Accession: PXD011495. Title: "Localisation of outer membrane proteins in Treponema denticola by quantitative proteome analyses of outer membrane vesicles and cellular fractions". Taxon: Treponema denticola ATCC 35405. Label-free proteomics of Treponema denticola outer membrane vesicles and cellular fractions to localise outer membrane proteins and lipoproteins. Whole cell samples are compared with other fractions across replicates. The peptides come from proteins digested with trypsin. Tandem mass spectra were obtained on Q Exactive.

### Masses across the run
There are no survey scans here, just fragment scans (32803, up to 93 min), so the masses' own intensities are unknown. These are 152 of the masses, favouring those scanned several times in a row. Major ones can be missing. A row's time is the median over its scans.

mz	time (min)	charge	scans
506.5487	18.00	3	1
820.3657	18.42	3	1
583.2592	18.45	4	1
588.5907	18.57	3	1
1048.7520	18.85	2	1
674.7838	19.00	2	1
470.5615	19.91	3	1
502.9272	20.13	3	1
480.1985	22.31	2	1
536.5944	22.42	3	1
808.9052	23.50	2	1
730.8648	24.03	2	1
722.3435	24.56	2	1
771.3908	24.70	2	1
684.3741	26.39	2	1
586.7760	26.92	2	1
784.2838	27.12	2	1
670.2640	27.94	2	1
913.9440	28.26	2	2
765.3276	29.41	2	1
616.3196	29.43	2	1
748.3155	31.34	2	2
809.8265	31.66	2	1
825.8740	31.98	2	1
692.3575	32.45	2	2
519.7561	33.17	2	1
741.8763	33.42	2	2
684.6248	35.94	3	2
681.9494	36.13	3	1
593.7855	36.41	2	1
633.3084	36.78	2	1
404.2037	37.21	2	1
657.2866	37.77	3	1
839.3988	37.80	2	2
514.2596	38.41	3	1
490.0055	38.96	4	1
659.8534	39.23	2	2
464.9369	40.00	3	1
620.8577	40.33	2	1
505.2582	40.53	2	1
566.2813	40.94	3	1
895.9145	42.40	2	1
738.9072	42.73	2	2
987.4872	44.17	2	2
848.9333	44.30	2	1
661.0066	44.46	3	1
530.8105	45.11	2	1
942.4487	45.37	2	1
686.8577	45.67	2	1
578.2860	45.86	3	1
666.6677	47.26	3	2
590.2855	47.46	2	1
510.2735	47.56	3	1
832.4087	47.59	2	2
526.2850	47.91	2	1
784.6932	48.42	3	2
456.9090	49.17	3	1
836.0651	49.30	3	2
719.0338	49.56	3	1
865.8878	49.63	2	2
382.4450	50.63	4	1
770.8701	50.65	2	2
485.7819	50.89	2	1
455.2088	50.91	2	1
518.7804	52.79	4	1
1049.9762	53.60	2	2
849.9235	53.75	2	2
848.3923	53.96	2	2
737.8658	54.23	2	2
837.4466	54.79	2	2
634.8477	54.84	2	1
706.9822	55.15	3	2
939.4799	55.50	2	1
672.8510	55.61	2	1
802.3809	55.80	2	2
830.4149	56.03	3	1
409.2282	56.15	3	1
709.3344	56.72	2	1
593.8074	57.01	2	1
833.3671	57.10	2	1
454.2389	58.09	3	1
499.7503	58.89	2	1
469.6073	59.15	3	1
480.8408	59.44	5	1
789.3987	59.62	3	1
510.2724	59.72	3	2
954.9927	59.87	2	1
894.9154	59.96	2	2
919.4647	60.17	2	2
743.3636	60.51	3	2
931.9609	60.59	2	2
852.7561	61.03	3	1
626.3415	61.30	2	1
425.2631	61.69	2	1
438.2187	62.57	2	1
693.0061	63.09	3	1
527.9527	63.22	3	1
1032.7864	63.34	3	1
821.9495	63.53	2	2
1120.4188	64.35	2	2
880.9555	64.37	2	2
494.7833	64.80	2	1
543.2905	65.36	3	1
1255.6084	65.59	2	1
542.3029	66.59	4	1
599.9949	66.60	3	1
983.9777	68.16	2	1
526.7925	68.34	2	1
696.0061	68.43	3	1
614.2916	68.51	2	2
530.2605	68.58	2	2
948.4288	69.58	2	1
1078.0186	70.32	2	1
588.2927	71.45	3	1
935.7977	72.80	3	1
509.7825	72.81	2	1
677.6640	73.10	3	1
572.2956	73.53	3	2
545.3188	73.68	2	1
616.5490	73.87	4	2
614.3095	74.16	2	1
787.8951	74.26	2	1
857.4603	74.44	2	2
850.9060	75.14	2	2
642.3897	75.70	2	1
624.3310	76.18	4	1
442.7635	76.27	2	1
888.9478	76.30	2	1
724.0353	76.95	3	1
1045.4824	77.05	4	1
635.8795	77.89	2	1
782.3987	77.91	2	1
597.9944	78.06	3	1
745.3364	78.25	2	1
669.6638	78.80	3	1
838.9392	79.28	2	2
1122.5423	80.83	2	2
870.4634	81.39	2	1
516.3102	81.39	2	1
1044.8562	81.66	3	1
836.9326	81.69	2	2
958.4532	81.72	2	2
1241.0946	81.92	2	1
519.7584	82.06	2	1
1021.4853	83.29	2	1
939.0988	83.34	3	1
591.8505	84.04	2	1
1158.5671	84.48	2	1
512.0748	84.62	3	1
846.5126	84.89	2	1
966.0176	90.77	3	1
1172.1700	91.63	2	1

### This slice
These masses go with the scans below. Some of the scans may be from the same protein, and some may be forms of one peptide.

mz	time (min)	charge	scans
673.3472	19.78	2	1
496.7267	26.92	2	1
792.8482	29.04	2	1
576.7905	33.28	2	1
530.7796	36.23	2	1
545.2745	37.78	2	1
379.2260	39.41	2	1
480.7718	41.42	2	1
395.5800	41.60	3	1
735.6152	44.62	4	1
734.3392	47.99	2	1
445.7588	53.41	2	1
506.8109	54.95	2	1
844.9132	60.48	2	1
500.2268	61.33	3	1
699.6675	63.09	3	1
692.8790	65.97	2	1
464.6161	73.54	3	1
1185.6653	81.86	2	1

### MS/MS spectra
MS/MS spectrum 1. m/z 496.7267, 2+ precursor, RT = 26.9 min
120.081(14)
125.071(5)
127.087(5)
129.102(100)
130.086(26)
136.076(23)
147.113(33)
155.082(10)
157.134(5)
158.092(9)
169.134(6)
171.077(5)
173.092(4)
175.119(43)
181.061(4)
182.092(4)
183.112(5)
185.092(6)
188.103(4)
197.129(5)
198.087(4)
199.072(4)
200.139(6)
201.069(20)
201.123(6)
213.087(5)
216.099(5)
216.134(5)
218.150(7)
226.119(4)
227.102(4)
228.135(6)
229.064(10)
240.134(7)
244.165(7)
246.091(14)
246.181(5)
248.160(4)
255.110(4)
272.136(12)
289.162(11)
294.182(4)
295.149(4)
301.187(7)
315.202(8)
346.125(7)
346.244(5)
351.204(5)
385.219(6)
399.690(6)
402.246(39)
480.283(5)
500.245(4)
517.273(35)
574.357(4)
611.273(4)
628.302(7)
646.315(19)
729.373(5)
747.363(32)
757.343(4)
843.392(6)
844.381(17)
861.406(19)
Peptide: MNTEDLNR
Probability correct: 99%
Source protein: Signal peptidase I (TDE_2219, Q73KJ9)
Annotation: 158.092 [y1-NH3] | 175.119 [y1] | 229.064 [b2-NH3] | 246.091 [b2] | 272.136 [y2-NH3] | 289.162 [y2] | 346.125 [internal TED] | 385.219 [y3-NH3] | 402.246 [y3] | 500.245 [y4-NH3] | 517.273 [y4] | 628.302 [y5-H2O] | 646.315 [y5] | 747.363 [y6] | 843.392 [y7-H2O] | 844.381 [y7-NH3] | 861.406 [y7]

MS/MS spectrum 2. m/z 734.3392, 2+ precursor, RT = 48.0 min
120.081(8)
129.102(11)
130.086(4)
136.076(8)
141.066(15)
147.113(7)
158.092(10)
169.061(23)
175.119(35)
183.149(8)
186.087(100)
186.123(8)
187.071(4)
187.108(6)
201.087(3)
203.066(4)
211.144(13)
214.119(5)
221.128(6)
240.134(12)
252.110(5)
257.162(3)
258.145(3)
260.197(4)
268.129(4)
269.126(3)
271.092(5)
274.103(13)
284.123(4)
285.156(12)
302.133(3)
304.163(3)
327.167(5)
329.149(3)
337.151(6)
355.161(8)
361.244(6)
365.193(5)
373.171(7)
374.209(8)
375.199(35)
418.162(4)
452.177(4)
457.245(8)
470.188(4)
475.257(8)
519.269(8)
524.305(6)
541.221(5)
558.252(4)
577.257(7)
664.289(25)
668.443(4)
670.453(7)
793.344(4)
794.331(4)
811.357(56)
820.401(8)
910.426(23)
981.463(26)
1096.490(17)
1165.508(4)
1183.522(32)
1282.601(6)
Peptide: ANVSDAVFSSDAER
Probability correct: 99%
Source protein: Signal peptidase I (TDE_2219, Q73KJ9)
Annotation: 120.081 [F immonium] | 158.092 [a2] | 169.061 [b2-NH3] | 175.119 [y1] | 186.087 [b2] | 186.123 [internal NV-CO] | 187.071 [internal DA] | 187.108 [internal VS] | 201.087 [internal AE] | 203.066 [internal SD] | 214.119 [internal NV] | 257.162 [a3] | 268.129 [b3-NH3] | 274.103 [internal SDA] | 284.123 [internal VSD-H2O] | 285.156 [b3] | 302.133 [internal VSD] | 304.163 [y2] | 355.161 [b4-NH3] | 373.171 [internal VSDA] | 375.199 [y3] | 470.188 [b5-NH3] | 541.221 [b6-NH3] | 558.252 [b6] | 577.257 [y5] | 664.289 [y6] | 793.344 [y7-H2O] | 794.331 [y7-NH3] | 811.357 [y7] | 910.426 [y8] | 981.463 [y9] | 1096.490 [y10] | 1165.508 [y11-H2O] | 1183.522 [y11] | 1282.601 [y12]

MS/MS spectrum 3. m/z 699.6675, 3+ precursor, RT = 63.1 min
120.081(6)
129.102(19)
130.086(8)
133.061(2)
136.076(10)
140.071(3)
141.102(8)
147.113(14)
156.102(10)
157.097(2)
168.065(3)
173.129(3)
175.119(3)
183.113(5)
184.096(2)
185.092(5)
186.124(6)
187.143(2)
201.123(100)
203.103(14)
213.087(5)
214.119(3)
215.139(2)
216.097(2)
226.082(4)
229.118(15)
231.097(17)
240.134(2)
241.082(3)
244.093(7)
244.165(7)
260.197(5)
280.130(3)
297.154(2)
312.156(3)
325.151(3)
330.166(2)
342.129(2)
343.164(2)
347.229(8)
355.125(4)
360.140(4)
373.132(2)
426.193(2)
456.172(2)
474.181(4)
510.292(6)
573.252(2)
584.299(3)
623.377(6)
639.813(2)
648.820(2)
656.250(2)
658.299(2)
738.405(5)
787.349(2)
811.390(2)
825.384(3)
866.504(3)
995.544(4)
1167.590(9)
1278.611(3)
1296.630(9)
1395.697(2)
Peptide: DITEENVEGDEKDLYSLK
Probability correct: 99%
Source protein: Na+/H+ antiporter family protein (TDE_0755, Q73PP2)
Annotation: 129.102 [y1-H2O] | 130.086 [y1-NH3] | 136.076 [Y immonium] | 147.113 [y1] | 186.124 [internal NV-CO] | 187.143 [internal IT-CO] | 201.123 [a2] | 203.103 [internal TE-CO] | 213.087 [internal TE-H2O] | 214.119 [internal NV] | 215.139 [internal IT] | 216.097 [internal EN-CO] | 226.082 [internal EN-H2O] | 229.118 [b2] | 231.097 [internal TE] | 244.093 [internal EN] | 260.197 [y2] | 312.156 [b3-H2O] | 325.151 [internal ENV-H2O] | 330.166 [b3] | 342.129 [internal TEE-H2O] | 343.164 [internal ENV] | 347.229 [y3] | 360.140 [internal TEE] | 474.181 [internal TEEN] | 510.292 [y4] | 584.299 [y10^2+] | 623.377 [y5] | 639.813 [y11-H2O^2+] | 648.820 [y11^2+] | 738.405 [y6] | 811.390 [y14-NH3^2+] | 866.504 [y7] | 995.544 [y8] | 1167.590 [y10] | 1278.611 [y11-H2O] | 1296.630 [y11] | 1395.697 [y12]

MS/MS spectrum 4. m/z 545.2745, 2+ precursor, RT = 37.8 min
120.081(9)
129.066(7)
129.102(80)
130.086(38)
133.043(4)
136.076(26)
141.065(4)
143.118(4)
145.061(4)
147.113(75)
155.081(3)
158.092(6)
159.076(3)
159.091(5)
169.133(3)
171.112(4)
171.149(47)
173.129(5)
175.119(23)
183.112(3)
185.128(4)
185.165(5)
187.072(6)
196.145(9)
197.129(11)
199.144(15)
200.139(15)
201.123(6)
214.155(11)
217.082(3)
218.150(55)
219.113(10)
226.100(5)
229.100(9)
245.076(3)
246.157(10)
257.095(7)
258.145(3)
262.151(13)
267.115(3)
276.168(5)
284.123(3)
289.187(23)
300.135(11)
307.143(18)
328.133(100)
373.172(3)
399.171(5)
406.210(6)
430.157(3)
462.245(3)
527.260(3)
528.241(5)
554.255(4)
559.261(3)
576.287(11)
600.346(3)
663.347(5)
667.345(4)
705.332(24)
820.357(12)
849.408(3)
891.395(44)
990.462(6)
Peptide: VVADENWTR
Probability correct: 90%
Source protein: 2'-5' RNA ligase family protein (TDE_2637, Q73JD8)
Annotation: 158.092 [y1-NH3] | 159.091 [W immonium] | 171.149 [a2] | 175.119 [y1] | 199.144 [b2] | 276.168 [y2] | 430.157 [internal ADEN] | 462.245 [y3] | 559.261 [y4-NH3] | 576.287 [y4] | 705.332 [y5] | 820.357 [y6] | 891.395 [y7] | 990.462 [y8]

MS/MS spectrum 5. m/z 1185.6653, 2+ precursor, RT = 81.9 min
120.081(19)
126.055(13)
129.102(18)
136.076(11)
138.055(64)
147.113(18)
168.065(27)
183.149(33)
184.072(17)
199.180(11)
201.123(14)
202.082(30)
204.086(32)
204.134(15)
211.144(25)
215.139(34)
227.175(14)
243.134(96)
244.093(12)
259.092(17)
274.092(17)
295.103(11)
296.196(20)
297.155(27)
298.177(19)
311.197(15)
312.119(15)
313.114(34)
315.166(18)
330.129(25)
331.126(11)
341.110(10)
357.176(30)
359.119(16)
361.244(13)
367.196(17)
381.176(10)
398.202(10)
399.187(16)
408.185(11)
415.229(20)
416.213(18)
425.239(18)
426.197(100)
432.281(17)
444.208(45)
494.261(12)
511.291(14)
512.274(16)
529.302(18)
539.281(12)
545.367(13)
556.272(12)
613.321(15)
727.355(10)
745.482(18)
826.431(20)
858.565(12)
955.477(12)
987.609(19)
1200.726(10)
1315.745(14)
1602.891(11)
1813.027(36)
Peptide: LENSIPLSSIDNVELSLLATIK at M+1
Probability correct: 99%
Source protein: Abortive phage infection protein C-terminal domain-containing protein (TDE_0910, Q73P89)
Annotation: 129.102 [y1-H2O] | 147.113 [y1] | 215.139 [a2] | 243.134 [b2] | 297.155 [internal NSI-H2O] | 298.177 [internal SIP] | 313.114 [internal ENS-H2O] | 315.166 [internal NSI] | 331.126 [internal ENS] | 357.176 [b3] | 361.244 [y3] | 416.213 [a4] | 426.197 [b4-H2O] | 432.281 [y4] | 444.208 [b4] | 539.281 [b5-H2O] | 545.367 [y5] | 613.321 [internal PLSSID] | 745.482 [y7] | 858.565 [y8] | 987.609 [y9] | 1200.726 [y11] | 1315.745 [y12] | 1602.891 [y15] | 1813.027 [y17]

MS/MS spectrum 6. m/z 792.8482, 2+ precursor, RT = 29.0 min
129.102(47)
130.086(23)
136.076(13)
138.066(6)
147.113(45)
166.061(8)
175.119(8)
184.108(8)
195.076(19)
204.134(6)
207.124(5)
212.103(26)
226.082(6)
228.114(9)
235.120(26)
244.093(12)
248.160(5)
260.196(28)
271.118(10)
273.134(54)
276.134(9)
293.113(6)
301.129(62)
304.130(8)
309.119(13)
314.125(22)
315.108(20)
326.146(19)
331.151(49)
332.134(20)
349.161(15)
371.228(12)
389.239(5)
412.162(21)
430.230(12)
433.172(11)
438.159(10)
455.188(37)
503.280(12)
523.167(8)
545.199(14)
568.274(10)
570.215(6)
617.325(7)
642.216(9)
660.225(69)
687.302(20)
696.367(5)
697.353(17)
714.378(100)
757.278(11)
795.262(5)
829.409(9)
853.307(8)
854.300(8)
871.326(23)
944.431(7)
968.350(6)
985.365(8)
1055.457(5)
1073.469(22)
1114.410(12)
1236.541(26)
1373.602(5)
Peptide: NPHYEDDPNNELK
Probability correct: 99%
Source protein: Signal peptidase I (TDE_2219, Q73KJ9)
Annotation: 129.102 [y1-H2O] | 130.086 [y1-NH3] | 136.076 [Y immonium] | 147.113 [y1] | 184.108 [a2] | 195.076 [b2-NH3] | 207.124 [internal PH-CO] | 212.103 [b2] | 226.082 [internal NE-H2O] | 235.120 [internal PH] | 244.093 [internal NE] | 260.196 [y2] | 273.134 [internal HY-CO] | 293.113 [internal YE] | 301.129 [internal HY] | 326.146 [internal PNN] | 331.151 [b3-H2O] | 332.134 [b3-NH3] | 349.161 [b3] | 371.228 [y3-H2O] | 389.239 [y3] | 455.188 [internal PNNE] | 503.280 [y4] | 523.167 [internal YEDD] | 545.199 [internal HYED] | 568.274 [internal PNNEL] | 617.325 [y5] | 687.302 [y11^2+] | 696.367 [y6-H2O] | 697.353 [y6-NH3] | 714.378 [y6] | 757.278 [internal PHYEDD] | 829.409 [y7] | 853.307 [b7-H2O] | 854.300 [b7-NH3] | 871.326 [b7] | 944.431 [y8] | 1055.457 [y9-H2O] | 1073.469 [y9] | 1236.541 [y10] | 1373.602 [y11]

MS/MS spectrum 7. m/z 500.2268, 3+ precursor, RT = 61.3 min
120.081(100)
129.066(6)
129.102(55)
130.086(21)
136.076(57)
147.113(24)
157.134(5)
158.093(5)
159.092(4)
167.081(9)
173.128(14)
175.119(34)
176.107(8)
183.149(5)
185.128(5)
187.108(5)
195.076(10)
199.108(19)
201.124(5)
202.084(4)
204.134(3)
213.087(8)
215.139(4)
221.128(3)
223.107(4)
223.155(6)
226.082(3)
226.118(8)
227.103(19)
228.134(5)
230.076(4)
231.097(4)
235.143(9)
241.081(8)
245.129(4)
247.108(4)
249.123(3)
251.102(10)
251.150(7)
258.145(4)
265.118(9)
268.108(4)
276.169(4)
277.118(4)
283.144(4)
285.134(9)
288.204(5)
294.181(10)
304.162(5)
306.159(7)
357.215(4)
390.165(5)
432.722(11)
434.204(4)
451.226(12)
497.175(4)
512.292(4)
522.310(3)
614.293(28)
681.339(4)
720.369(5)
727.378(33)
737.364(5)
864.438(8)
Peptide: EENDFHLYFER
Probability correct: 99%
Source protein: Abortive phage infection protein C-terminal domain-containing protein (TDE_0910, Q73P89)
Annotation: 120.081 [F immonium] | 136.076 [Y immonium] | 158.093 [y1-NH3] | 175.119 [y1] | 202.084 [internal ND-CO] | 223.155 [internal HL-CO] | 226.118 [y3^2+] | 230.076 [internal ND] | 231.097 [a2] | 241.081 [b2-H2O] | 249.123 [internal FE-CO] | 251.150 [internal HL] | 277.118 [internal FE] | 285.134 [internal FH] | 304.162 [y2] | 432.722 [y6^2+] | 434.204 [y3-NH3] | 451.226 [y3] | 614.293 [y4] | 727.378 [y5] | 864.438 [y6]

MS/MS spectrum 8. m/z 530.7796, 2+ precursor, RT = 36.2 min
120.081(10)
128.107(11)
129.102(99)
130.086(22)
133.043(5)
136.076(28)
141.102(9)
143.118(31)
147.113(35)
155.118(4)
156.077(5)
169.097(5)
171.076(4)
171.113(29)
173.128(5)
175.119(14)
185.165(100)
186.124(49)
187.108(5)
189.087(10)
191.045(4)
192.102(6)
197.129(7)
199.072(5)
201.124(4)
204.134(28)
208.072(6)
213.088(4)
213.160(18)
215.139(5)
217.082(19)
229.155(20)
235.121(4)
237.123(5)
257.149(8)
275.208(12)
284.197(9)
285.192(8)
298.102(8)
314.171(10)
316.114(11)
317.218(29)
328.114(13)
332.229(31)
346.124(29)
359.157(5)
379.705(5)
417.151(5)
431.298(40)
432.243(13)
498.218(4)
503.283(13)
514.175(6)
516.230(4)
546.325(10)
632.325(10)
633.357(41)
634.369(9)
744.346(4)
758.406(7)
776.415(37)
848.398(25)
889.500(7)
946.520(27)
Peptide: LVSEEADLGK
Probability correct: 99%
Source protein: Abortive phage infection protein C-terminal domain-containing protein (TDE_0910, Q73P89)
Annotation: 129.102 [y1-H2O] | 130.086 [y1-NH3] | 147.113 [y1] | 185.165 [a2] | 186.124 [y2-H2O] | 187.108 [y2-NH3] | 204.134 [y2] | 213.160 [b2] | 298.102 [internal EAD-H2O] | 316.114 [internal EAD] | 317.218 [y3] | 328.114 [internal SEE-H2O] | 346.124 [internal SEE] | 432.243 [y4] | 503.283 [y5] | 632.325 [y6] | 744.346 [b7] | 848.398 [y8]

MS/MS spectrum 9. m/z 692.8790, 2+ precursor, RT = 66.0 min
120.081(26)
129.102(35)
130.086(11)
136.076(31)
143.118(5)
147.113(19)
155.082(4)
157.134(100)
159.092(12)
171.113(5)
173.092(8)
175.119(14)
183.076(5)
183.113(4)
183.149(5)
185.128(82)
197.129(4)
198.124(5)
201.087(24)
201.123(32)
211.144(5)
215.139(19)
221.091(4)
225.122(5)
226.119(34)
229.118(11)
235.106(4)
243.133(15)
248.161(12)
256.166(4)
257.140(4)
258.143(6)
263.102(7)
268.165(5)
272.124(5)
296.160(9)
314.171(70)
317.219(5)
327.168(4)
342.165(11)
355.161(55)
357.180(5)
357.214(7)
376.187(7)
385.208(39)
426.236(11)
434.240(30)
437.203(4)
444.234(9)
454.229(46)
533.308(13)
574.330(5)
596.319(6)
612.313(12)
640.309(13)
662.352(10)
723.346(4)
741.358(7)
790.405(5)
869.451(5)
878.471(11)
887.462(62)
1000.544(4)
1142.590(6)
Peptide: AIEAIPQEVWTK
Probability correct: 99%
Source protein: Na+/H+ antiporter family protein (TDE_0755, Q73PP2)
Annotation: 129.102 [y1-H2O] | 130.086 [y1-NH3] | 147.113 [y1] | 157.134 [a2] | 159.092 [W immonium] | 173.092 [internal EA-CO] | 183.076 [internal EA-H2O] | 183.149 [internal IP-CO] | 185.128 [b2] | 198.124 [internal PQ-CO] | 201.087 [internal EA] | 201.123 [internal EV-CO] | 211.144 [internal IP] | 215.139 [internal IE-CO] | 225.122 [internal IE-H2O] | 226.119 [internal PQ] | 229.118 [internal EV] | 243.133 [internal IE] | 248.161 [y2] | 296.160 [b3-H2O] | 314.171 [b3] | 355.161 [internal PQE] | 357.180 [internal QEV] | 357.214 [a4] | 385.208 [b4] | 434.240 [y3] | 444.234 [y7^2+] | 454.229 [internal PQEV] | 533.308 [y4] | 640.309 [internal PQEVW] | 662.352 [y5] | 741.358 [internal PQEVWT] | 790.405 [y6] | 869.451 [y7-H2O] | 887.462 [y7] | 1000.544 [y8]

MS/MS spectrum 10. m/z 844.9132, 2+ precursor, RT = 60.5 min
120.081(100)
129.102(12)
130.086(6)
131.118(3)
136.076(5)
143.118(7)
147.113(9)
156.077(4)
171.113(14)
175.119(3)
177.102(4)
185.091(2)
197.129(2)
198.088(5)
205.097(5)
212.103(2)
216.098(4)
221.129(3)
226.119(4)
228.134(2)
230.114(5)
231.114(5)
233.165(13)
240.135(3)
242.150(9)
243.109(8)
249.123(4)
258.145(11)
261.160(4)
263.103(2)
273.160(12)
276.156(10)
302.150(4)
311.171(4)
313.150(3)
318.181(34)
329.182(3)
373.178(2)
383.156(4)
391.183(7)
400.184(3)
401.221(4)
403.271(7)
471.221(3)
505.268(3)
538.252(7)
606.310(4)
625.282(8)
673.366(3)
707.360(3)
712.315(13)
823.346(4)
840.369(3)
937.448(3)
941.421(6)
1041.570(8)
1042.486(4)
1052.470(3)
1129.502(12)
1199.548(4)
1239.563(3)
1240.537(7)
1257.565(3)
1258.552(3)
Peptide: IGFIQSTTQSSFDEK at M+1
Probability correct: 99%
Source protein: Abortive phage infection protein C-terminal domain-containing protein (TDE_0910, Q73P89)
Annotation: 120.081 [F immonium] | 129.102 [y1-H2O] | 130.086 [y1-NH3] | 143.118 [a2] | 147.113 [y1] | 171.113 [b2] | 177.102 [internal GF-CO] | 198.088 [internal QS-H2O] | 205.097 [internal GF] | 212.103 [internal TQ-H2O] | 216.098 [internal QS] | 230.114 [internal TQ] | 233.165 [internal FI-CO] | 242.150 [internal IQ] | 258.145 [y2-H2O] | 261.160 [internal FI] | 263.103 [internal FD] | 276.156 [y2] | 311.171 [internal IQS-H2O] | 318.181 [b3] | 329.182 [internal IQS] | 391.183 [y3] | 538.252 [y4] | 625.282 [y5] | 712.315 [y6] | 823.346 [y7-NH3] | 840.369 [y7] | 941.421 [y8] | 1129.502 [y10] | 1240.537 [y11-NH3] | 1257.565 [y11]

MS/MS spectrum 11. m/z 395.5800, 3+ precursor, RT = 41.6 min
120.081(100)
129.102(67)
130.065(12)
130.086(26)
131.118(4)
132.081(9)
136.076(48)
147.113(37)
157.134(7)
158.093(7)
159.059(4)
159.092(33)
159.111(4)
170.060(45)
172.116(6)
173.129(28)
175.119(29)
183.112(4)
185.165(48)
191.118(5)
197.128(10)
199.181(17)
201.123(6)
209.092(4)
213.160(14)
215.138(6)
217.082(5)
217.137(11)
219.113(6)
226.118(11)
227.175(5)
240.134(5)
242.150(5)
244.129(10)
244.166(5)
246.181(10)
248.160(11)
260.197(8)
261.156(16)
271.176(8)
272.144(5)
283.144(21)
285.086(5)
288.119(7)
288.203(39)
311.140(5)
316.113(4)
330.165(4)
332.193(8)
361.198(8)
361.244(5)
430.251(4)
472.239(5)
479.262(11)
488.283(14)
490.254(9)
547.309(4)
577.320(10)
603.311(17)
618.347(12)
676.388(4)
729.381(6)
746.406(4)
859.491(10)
Peptide: ILVLQKDEVK
Probability correct: 99%
Source protein: Abortive phage infection protein C-terminal domain-containing protein (TDE_0910, Q73P89)
Annotation: 129.102 [y1-H2O] | 130.086 [y1-NH3] | 147.113 [y1] | 199.181 [a2] | 227.175 [b2] | 246.181 [y2] | 430.251 [y7^2+] | 472.239 [y4-H2O] | 490.254 [y4] | 618.347 [y5] | 729.381 [y6-NH3] | 746.406 [y6] | 859.491 [y7]

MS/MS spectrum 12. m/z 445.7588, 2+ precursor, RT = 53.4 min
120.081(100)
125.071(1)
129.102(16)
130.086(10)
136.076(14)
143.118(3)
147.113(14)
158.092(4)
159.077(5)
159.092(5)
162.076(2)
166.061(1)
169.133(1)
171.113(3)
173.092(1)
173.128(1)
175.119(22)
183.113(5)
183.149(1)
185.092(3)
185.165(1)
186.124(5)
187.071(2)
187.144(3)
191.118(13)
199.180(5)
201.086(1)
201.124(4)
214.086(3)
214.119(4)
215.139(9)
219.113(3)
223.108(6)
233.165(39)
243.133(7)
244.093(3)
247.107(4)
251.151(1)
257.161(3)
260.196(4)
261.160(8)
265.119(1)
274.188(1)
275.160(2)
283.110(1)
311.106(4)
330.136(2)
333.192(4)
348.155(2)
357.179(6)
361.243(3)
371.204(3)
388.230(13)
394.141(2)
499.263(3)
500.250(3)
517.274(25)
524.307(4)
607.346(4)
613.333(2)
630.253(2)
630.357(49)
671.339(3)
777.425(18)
Peptide: LFIENVR
Probability correct: 99%
Source protein: Abortive phage infection protein C-terminal domain-containing protein (TDE_0910, Q73P89)
Annotation: 120.081 [F immonium] | 158.092 [y1-NH3] | 175.119 [y1] | 186.124 [internal NV-CO] | 214.119 [internal NV] | 215.139 [internal IE-CO] | 233.165 [a2] | 243.133 [internal IE] | 244.093 [internal EN] | 257.161 [y2-NH3] | 261.160 [b2] | 274.188 [y2] | 357.179 [internal IEN] | 371.204 [y3-NH3] | 388.230 [y3] | 499.263 [y4-H2O] | 500.250 [y4-NH3] | 517.274 [y4] | 613.333 [y5-NH3] | 630.357 [y5] | 777.425 [y6]

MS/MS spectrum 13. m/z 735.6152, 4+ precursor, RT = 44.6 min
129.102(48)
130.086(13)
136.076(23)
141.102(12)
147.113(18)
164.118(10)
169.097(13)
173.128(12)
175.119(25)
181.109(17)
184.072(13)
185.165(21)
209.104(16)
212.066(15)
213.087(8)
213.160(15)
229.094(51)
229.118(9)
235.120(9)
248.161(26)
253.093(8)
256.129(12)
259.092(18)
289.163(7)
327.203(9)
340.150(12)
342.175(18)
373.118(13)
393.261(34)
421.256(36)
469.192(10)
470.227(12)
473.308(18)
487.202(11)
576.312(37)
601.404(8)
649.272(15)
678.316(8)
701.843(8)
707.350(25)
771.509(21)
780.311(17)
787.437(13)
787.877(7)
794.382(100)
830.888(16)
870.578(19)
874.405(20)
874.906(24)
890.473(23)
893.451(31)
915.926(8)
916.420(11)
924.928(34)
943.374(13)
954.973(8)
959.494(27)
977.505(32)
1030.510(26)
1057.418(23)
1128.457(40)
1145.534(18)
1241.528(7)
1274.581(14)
Peptide: not identified

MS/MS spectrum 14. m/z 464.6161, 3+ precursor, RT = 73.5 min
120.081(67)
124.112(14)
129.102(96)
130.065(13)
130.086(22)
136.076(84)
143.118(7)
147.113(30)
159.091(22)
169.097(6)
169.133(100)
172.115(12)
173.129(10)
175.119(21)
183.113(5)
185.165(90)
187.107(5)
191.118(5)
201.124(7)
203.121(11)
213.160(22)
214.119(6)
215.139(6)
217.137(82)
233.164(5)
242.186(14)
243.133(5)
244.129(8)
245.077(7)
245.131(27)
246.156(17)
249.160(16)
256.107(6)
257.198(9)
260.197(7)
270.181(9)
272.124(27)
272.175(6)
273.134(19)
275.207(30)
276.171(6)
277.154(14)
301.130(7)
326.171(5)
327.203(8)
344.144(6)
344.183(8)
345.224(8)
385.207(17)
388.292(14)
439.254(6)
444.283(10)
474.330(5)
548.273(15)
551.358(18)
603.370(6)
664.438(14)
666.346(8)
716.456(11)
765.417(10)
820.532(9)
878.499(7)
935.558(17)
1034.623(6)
Peptide: LMLVDGVLYIKK
Probability correct: 99%
Source protein: Signal peptidase I (TDE_2219, Q73KJ9)
Annotation: 129.102 [y1-H2O] | 130.086 [y1-NH3] | 136.076 [Y immonium] | 147.113 [y1] | 217.137 [a2] | 245.131 [b2] | 257.198 [y2-H2O] | 270.181 [internal GVL] | 272.124 [internal VDG] | 275.207 [y2] | 385.207 [internal LVDG] | 388.292 [y3] | 551.358 [y4] | 664.438 [y5] | 820.532 [y7] | 935.558 [y8] | 1034.623 [y9]

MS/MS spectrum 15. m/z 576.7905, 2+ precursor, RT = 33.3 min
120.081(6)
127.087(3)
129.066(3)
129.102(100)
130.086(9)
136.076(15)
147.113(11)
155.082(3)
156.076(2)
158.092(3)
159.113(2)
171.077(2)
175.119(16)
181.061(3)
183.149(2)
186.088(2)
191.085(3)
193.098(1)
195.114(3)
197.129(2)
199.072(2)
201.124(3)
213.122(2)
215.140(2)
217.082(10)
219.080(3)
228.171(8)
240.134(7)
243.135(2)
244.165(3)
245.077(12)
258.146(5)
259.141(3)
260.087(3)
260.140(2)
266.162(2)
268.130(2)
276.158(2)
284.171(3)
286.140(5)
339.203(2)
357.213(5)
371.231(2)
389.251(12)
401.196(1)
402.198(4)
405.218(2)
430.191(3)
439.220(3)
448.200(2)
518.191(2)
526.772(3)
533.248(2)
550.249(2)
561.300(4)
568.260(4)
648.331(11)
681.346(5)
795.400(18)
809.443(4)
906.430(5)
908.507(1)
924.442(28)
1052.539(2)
Peptide: DEVKIEYEK
Probability correct: 99%
Source protein: Abortive phage infection protein C-terminal domain-containing protein (TDE_0910, Q73P89)
Annotation: 129.102 [y1-H2O] | 130.086 [y1-NH3] | 136.076 [Y immonium] | 147.113 [y1] | 217.082 [a2] | 245.077 [b2] | 258.146 [y2-H2O] | 276.158 [y2] | 339.203 [internal EVK-H2O] | 357.213 [internal EVK] | 371.231 [internal KIE] | 439.220 [y3] | 550.249 [y4-H2O] | 568.260 [y4] | 681.346 [y5] | 809.443 [y6] | 908.507 [y7]

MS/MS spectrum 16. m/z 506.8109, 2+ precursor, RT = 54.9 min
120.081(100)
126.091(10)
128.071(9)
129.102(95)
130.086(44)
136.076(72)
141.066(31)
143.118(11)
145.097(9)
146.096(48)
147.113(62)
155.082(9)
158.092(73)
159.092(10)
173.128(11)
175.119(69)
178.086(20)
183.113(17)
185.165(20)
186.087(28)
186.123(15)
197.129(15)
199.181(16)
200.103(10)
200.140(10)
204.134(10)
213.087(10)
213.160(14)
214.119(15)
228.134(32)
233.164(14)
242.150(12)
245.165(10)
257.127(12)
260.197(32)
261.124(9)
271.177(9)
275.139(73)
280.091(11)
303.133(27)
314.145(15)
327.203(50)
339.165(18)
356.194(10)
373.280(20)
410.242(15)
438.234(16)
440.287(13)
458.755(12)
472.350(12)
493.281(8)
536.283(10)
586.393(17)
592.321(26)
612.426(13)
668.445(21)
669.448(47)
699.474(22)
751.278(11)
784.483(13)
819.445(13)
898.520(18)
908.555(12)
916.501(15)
Peptide: NAQLNVLIK
Probability correct: 99%
Source protein: Signal peptidase I (TDE_2219, Q73KJ9)
Annotation: 129.102 [y1-H2O] | 130.086 [y1-NH3] | 147.113 [y1] | 158.092 [a2] | 186.087 [b2] | 260.197 [y2] | 314.145 [b3] | 327.203 [internal LNV] | 356.194 [internal QLN] | 373.280 [y3] | 440.287 [internal LNVL] | 472.350 [y4] | 586.393 [y5] | 699.474 [y6]

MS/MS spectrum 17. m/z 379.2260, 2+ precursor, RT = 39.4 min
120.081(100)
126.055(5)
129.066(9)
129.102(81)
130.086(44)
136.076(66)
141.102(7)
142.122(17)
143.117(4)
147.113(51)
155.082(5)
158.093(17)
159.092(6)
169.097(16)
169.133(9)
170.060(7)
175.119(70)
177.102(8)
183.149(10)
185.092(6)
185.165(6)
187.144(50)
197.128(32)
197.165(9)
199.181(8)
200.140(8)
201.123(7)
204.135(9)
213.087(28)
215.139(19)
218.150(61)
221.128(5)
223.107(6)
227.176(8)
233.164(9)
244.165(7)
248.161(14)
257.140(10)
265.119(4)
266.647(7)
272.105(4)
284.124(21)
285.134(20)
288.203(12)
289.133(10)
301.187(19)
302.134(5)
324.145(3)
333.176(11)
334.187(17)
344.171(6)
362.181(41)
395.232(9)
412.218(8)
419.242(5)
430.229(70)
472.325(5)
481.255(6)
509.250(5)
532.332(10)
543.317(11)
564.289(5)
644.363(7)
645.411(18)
Peptide: ITIPDAK
Probability correct: 98%
Source protein: Uncharacterized protein (TDE_1030, Q73NX2)
Annotation: 129.102 [y1-H2O] | 130.086 [y1-NH3] | 147.113 [y1] | 187.144 [a2] | 197.128 [b2-H2O] | 200.140 [y2-H2O] | 201.123 [y2-NH3] | 215.139 [b2] | 218.150 [y2] | 284.124 [internal PDA] | 333.176 [y3] | 412.218 [y4-H2O] | 430.229 [y4] | 543.317 [y5] | 644.363 [y6]

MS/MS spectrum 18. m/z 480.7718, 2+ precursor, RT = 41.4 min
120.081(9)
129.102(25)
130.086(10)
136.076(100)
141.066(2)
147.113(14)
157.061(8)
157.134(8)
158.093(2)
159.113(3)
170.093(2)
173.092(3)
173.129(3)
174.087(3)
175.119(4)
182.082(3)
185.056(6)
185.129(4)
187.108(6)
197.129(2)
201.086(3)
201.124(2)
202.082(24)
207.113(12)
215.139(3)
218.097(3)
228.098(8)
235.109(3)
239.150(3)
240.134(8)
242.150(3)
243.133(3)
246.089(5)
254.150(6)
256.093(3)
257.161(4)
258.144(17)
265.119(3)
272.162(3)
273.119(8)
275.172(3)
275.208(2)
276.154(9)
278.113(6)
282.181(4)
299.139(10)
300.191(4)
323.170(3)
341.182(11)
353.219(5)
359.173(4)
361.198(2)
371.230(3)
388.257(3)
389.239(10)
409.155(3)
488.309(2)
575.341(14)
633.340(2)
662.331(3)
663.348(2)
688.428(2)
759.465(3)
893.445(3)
Peptide: SNAISVIEK
Probability correct: 99%
Source protein: Abortive phage infection protein C-terminal domain-containing protein (TDE_0910, Q73P89)
Annotation: 129.102 [y1-H2O] | 130.086 [y1-NH3] | 147.113 [y1] | 174.087 [a2] | 185.056 [b2-NH3] | 202.082 [b2] | 254.150 [internal AIS-H2O] | 256.093 [b3-NH3] | 258.144 [y2-H2O] | 272.162 [internal AIS] | 273.119 [b3] | 276.154 [y2] | 282.181 [internal ISV-H2O] | 300.191 [internal ISV] | 371.230 [y3-H2O] | 389.239 [y3] | 488.309 [y4] | 575.341 [y5] | 688.428 [y6] | 759.465 [y7]

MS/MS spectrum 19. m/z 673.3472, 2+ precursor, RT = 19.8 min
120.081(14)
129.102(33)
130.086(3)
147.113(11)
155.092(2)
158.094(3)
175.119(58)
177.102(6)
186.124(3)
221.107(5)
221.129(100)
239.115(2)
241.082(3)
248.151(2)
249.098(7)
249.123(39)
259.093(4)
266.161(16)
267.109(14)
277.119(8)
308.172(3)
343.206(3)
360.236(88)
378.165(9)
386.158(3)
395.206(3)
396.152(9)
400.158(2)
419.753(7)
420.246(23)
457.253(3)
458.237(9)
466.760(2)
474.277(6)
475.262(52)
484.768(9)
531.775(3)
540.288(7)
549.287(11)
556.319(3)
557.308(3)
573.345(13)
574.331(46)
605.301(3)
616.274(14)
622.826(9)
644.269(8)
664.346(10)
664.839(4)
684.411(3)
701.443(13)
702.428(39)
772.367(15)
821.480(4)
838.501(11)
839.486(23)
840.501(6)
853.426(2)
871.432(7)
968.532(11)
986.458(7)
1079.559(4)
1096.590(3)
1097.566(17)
Peptide: unknown

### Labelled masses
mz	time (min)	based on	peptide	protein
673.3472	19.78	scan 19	unknown	-
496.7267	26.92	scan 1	MNTEDLNR	Signal peptidase I (Q73KJ9)
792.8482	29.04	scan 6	NPHYEDDPNNELK	Signal peptidase I (Q73KJ9)
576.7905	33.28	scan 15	DEVKIEYEK	Abortive phage infection protein C-terminal domain-containing protein (Q73P89)
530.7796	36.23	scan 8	LVSEEADLGK	Abortive phage infection protein C-terminal domain-containing protein (Q73P89)
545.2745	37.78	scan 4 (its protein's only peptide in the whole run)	VVADENWTR	2'-5' RNA ligase family protein (Q73JD8) (rests on one peptide)
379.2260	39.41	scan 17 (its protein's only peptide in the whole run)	ITIPDAK	Uncharacterized protein (Q73NX2) (rests on one peptide)
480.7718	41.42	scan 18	SNAISVIEK	Abortive phage infection protein C-terminal domain-containing protein (Q73P89)
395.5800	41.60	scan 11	ILVLQKDEVK	Abortive phage infection protein C-terminal domain-containing protein (Q73P89)
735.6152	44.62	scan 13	unknown	-
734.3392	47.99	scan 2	ANVSDAVFSSDAER	Signal peptidase I (Q73KJ9)
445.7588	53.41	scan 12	LFIENVR	Abortive phage infection protein C-terminal domain-containing protein (Q73P89)
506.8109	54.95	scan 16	NAQLNVLIK	Signal peptidase I (Q73KJ9)
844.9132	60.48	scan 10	IGFIQSTTQSSFDEK at M+1	Abortive phage infection protein C-terminal domain-containing protein (Q73P89)
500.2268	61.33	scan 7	EENDFHLYFER	Abortive phage infection protein C-terminal domain-containing protein (Q73P89)
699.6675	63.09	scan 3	DITEENVEGDEKDLYSLK	Na+/H+ antiporter family protein (Q73PP2)
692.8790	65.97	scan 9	AIEAIPQEVWTK	Na+/H+ antiporter family protein (Q73PP2)
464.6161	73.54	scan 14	LMLVDGVLYIKK	Signal peptidase I (Q73KJ9)
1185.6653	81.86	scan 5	LENSIPLSSIDNVELSLLATIK at M+1	Abortive phage infection protein C-terminal domain-containing protein (Q73P89)

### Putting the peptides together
- Scans 1, 2, 6, 14 and 16: 5 peptides of Signal peptidase I (TDE_2219, Q73KJ9). These scans cover residues 215-227, 269-280, 315-322, 420-428 and 444-457 of its 561 residues.
- Scans 3 and 9: 2 peptides of Na+/H+ antiporter family protein (TDE_0755, Q73PP2). These scans cover residues 226-237 and 387-404 of its 491 residues.
- Scans 5, 7, 8, 10, 11, 12, 15 and 18: 8 peptides of Abortive phage infection protein C-terminal domain-containing protein (TDE_0910, Q73P89). These scans cover residues 75-84, 95-109, 195-209, 220-241, 260-266, 398-408 and 445-453 of its 570 residues.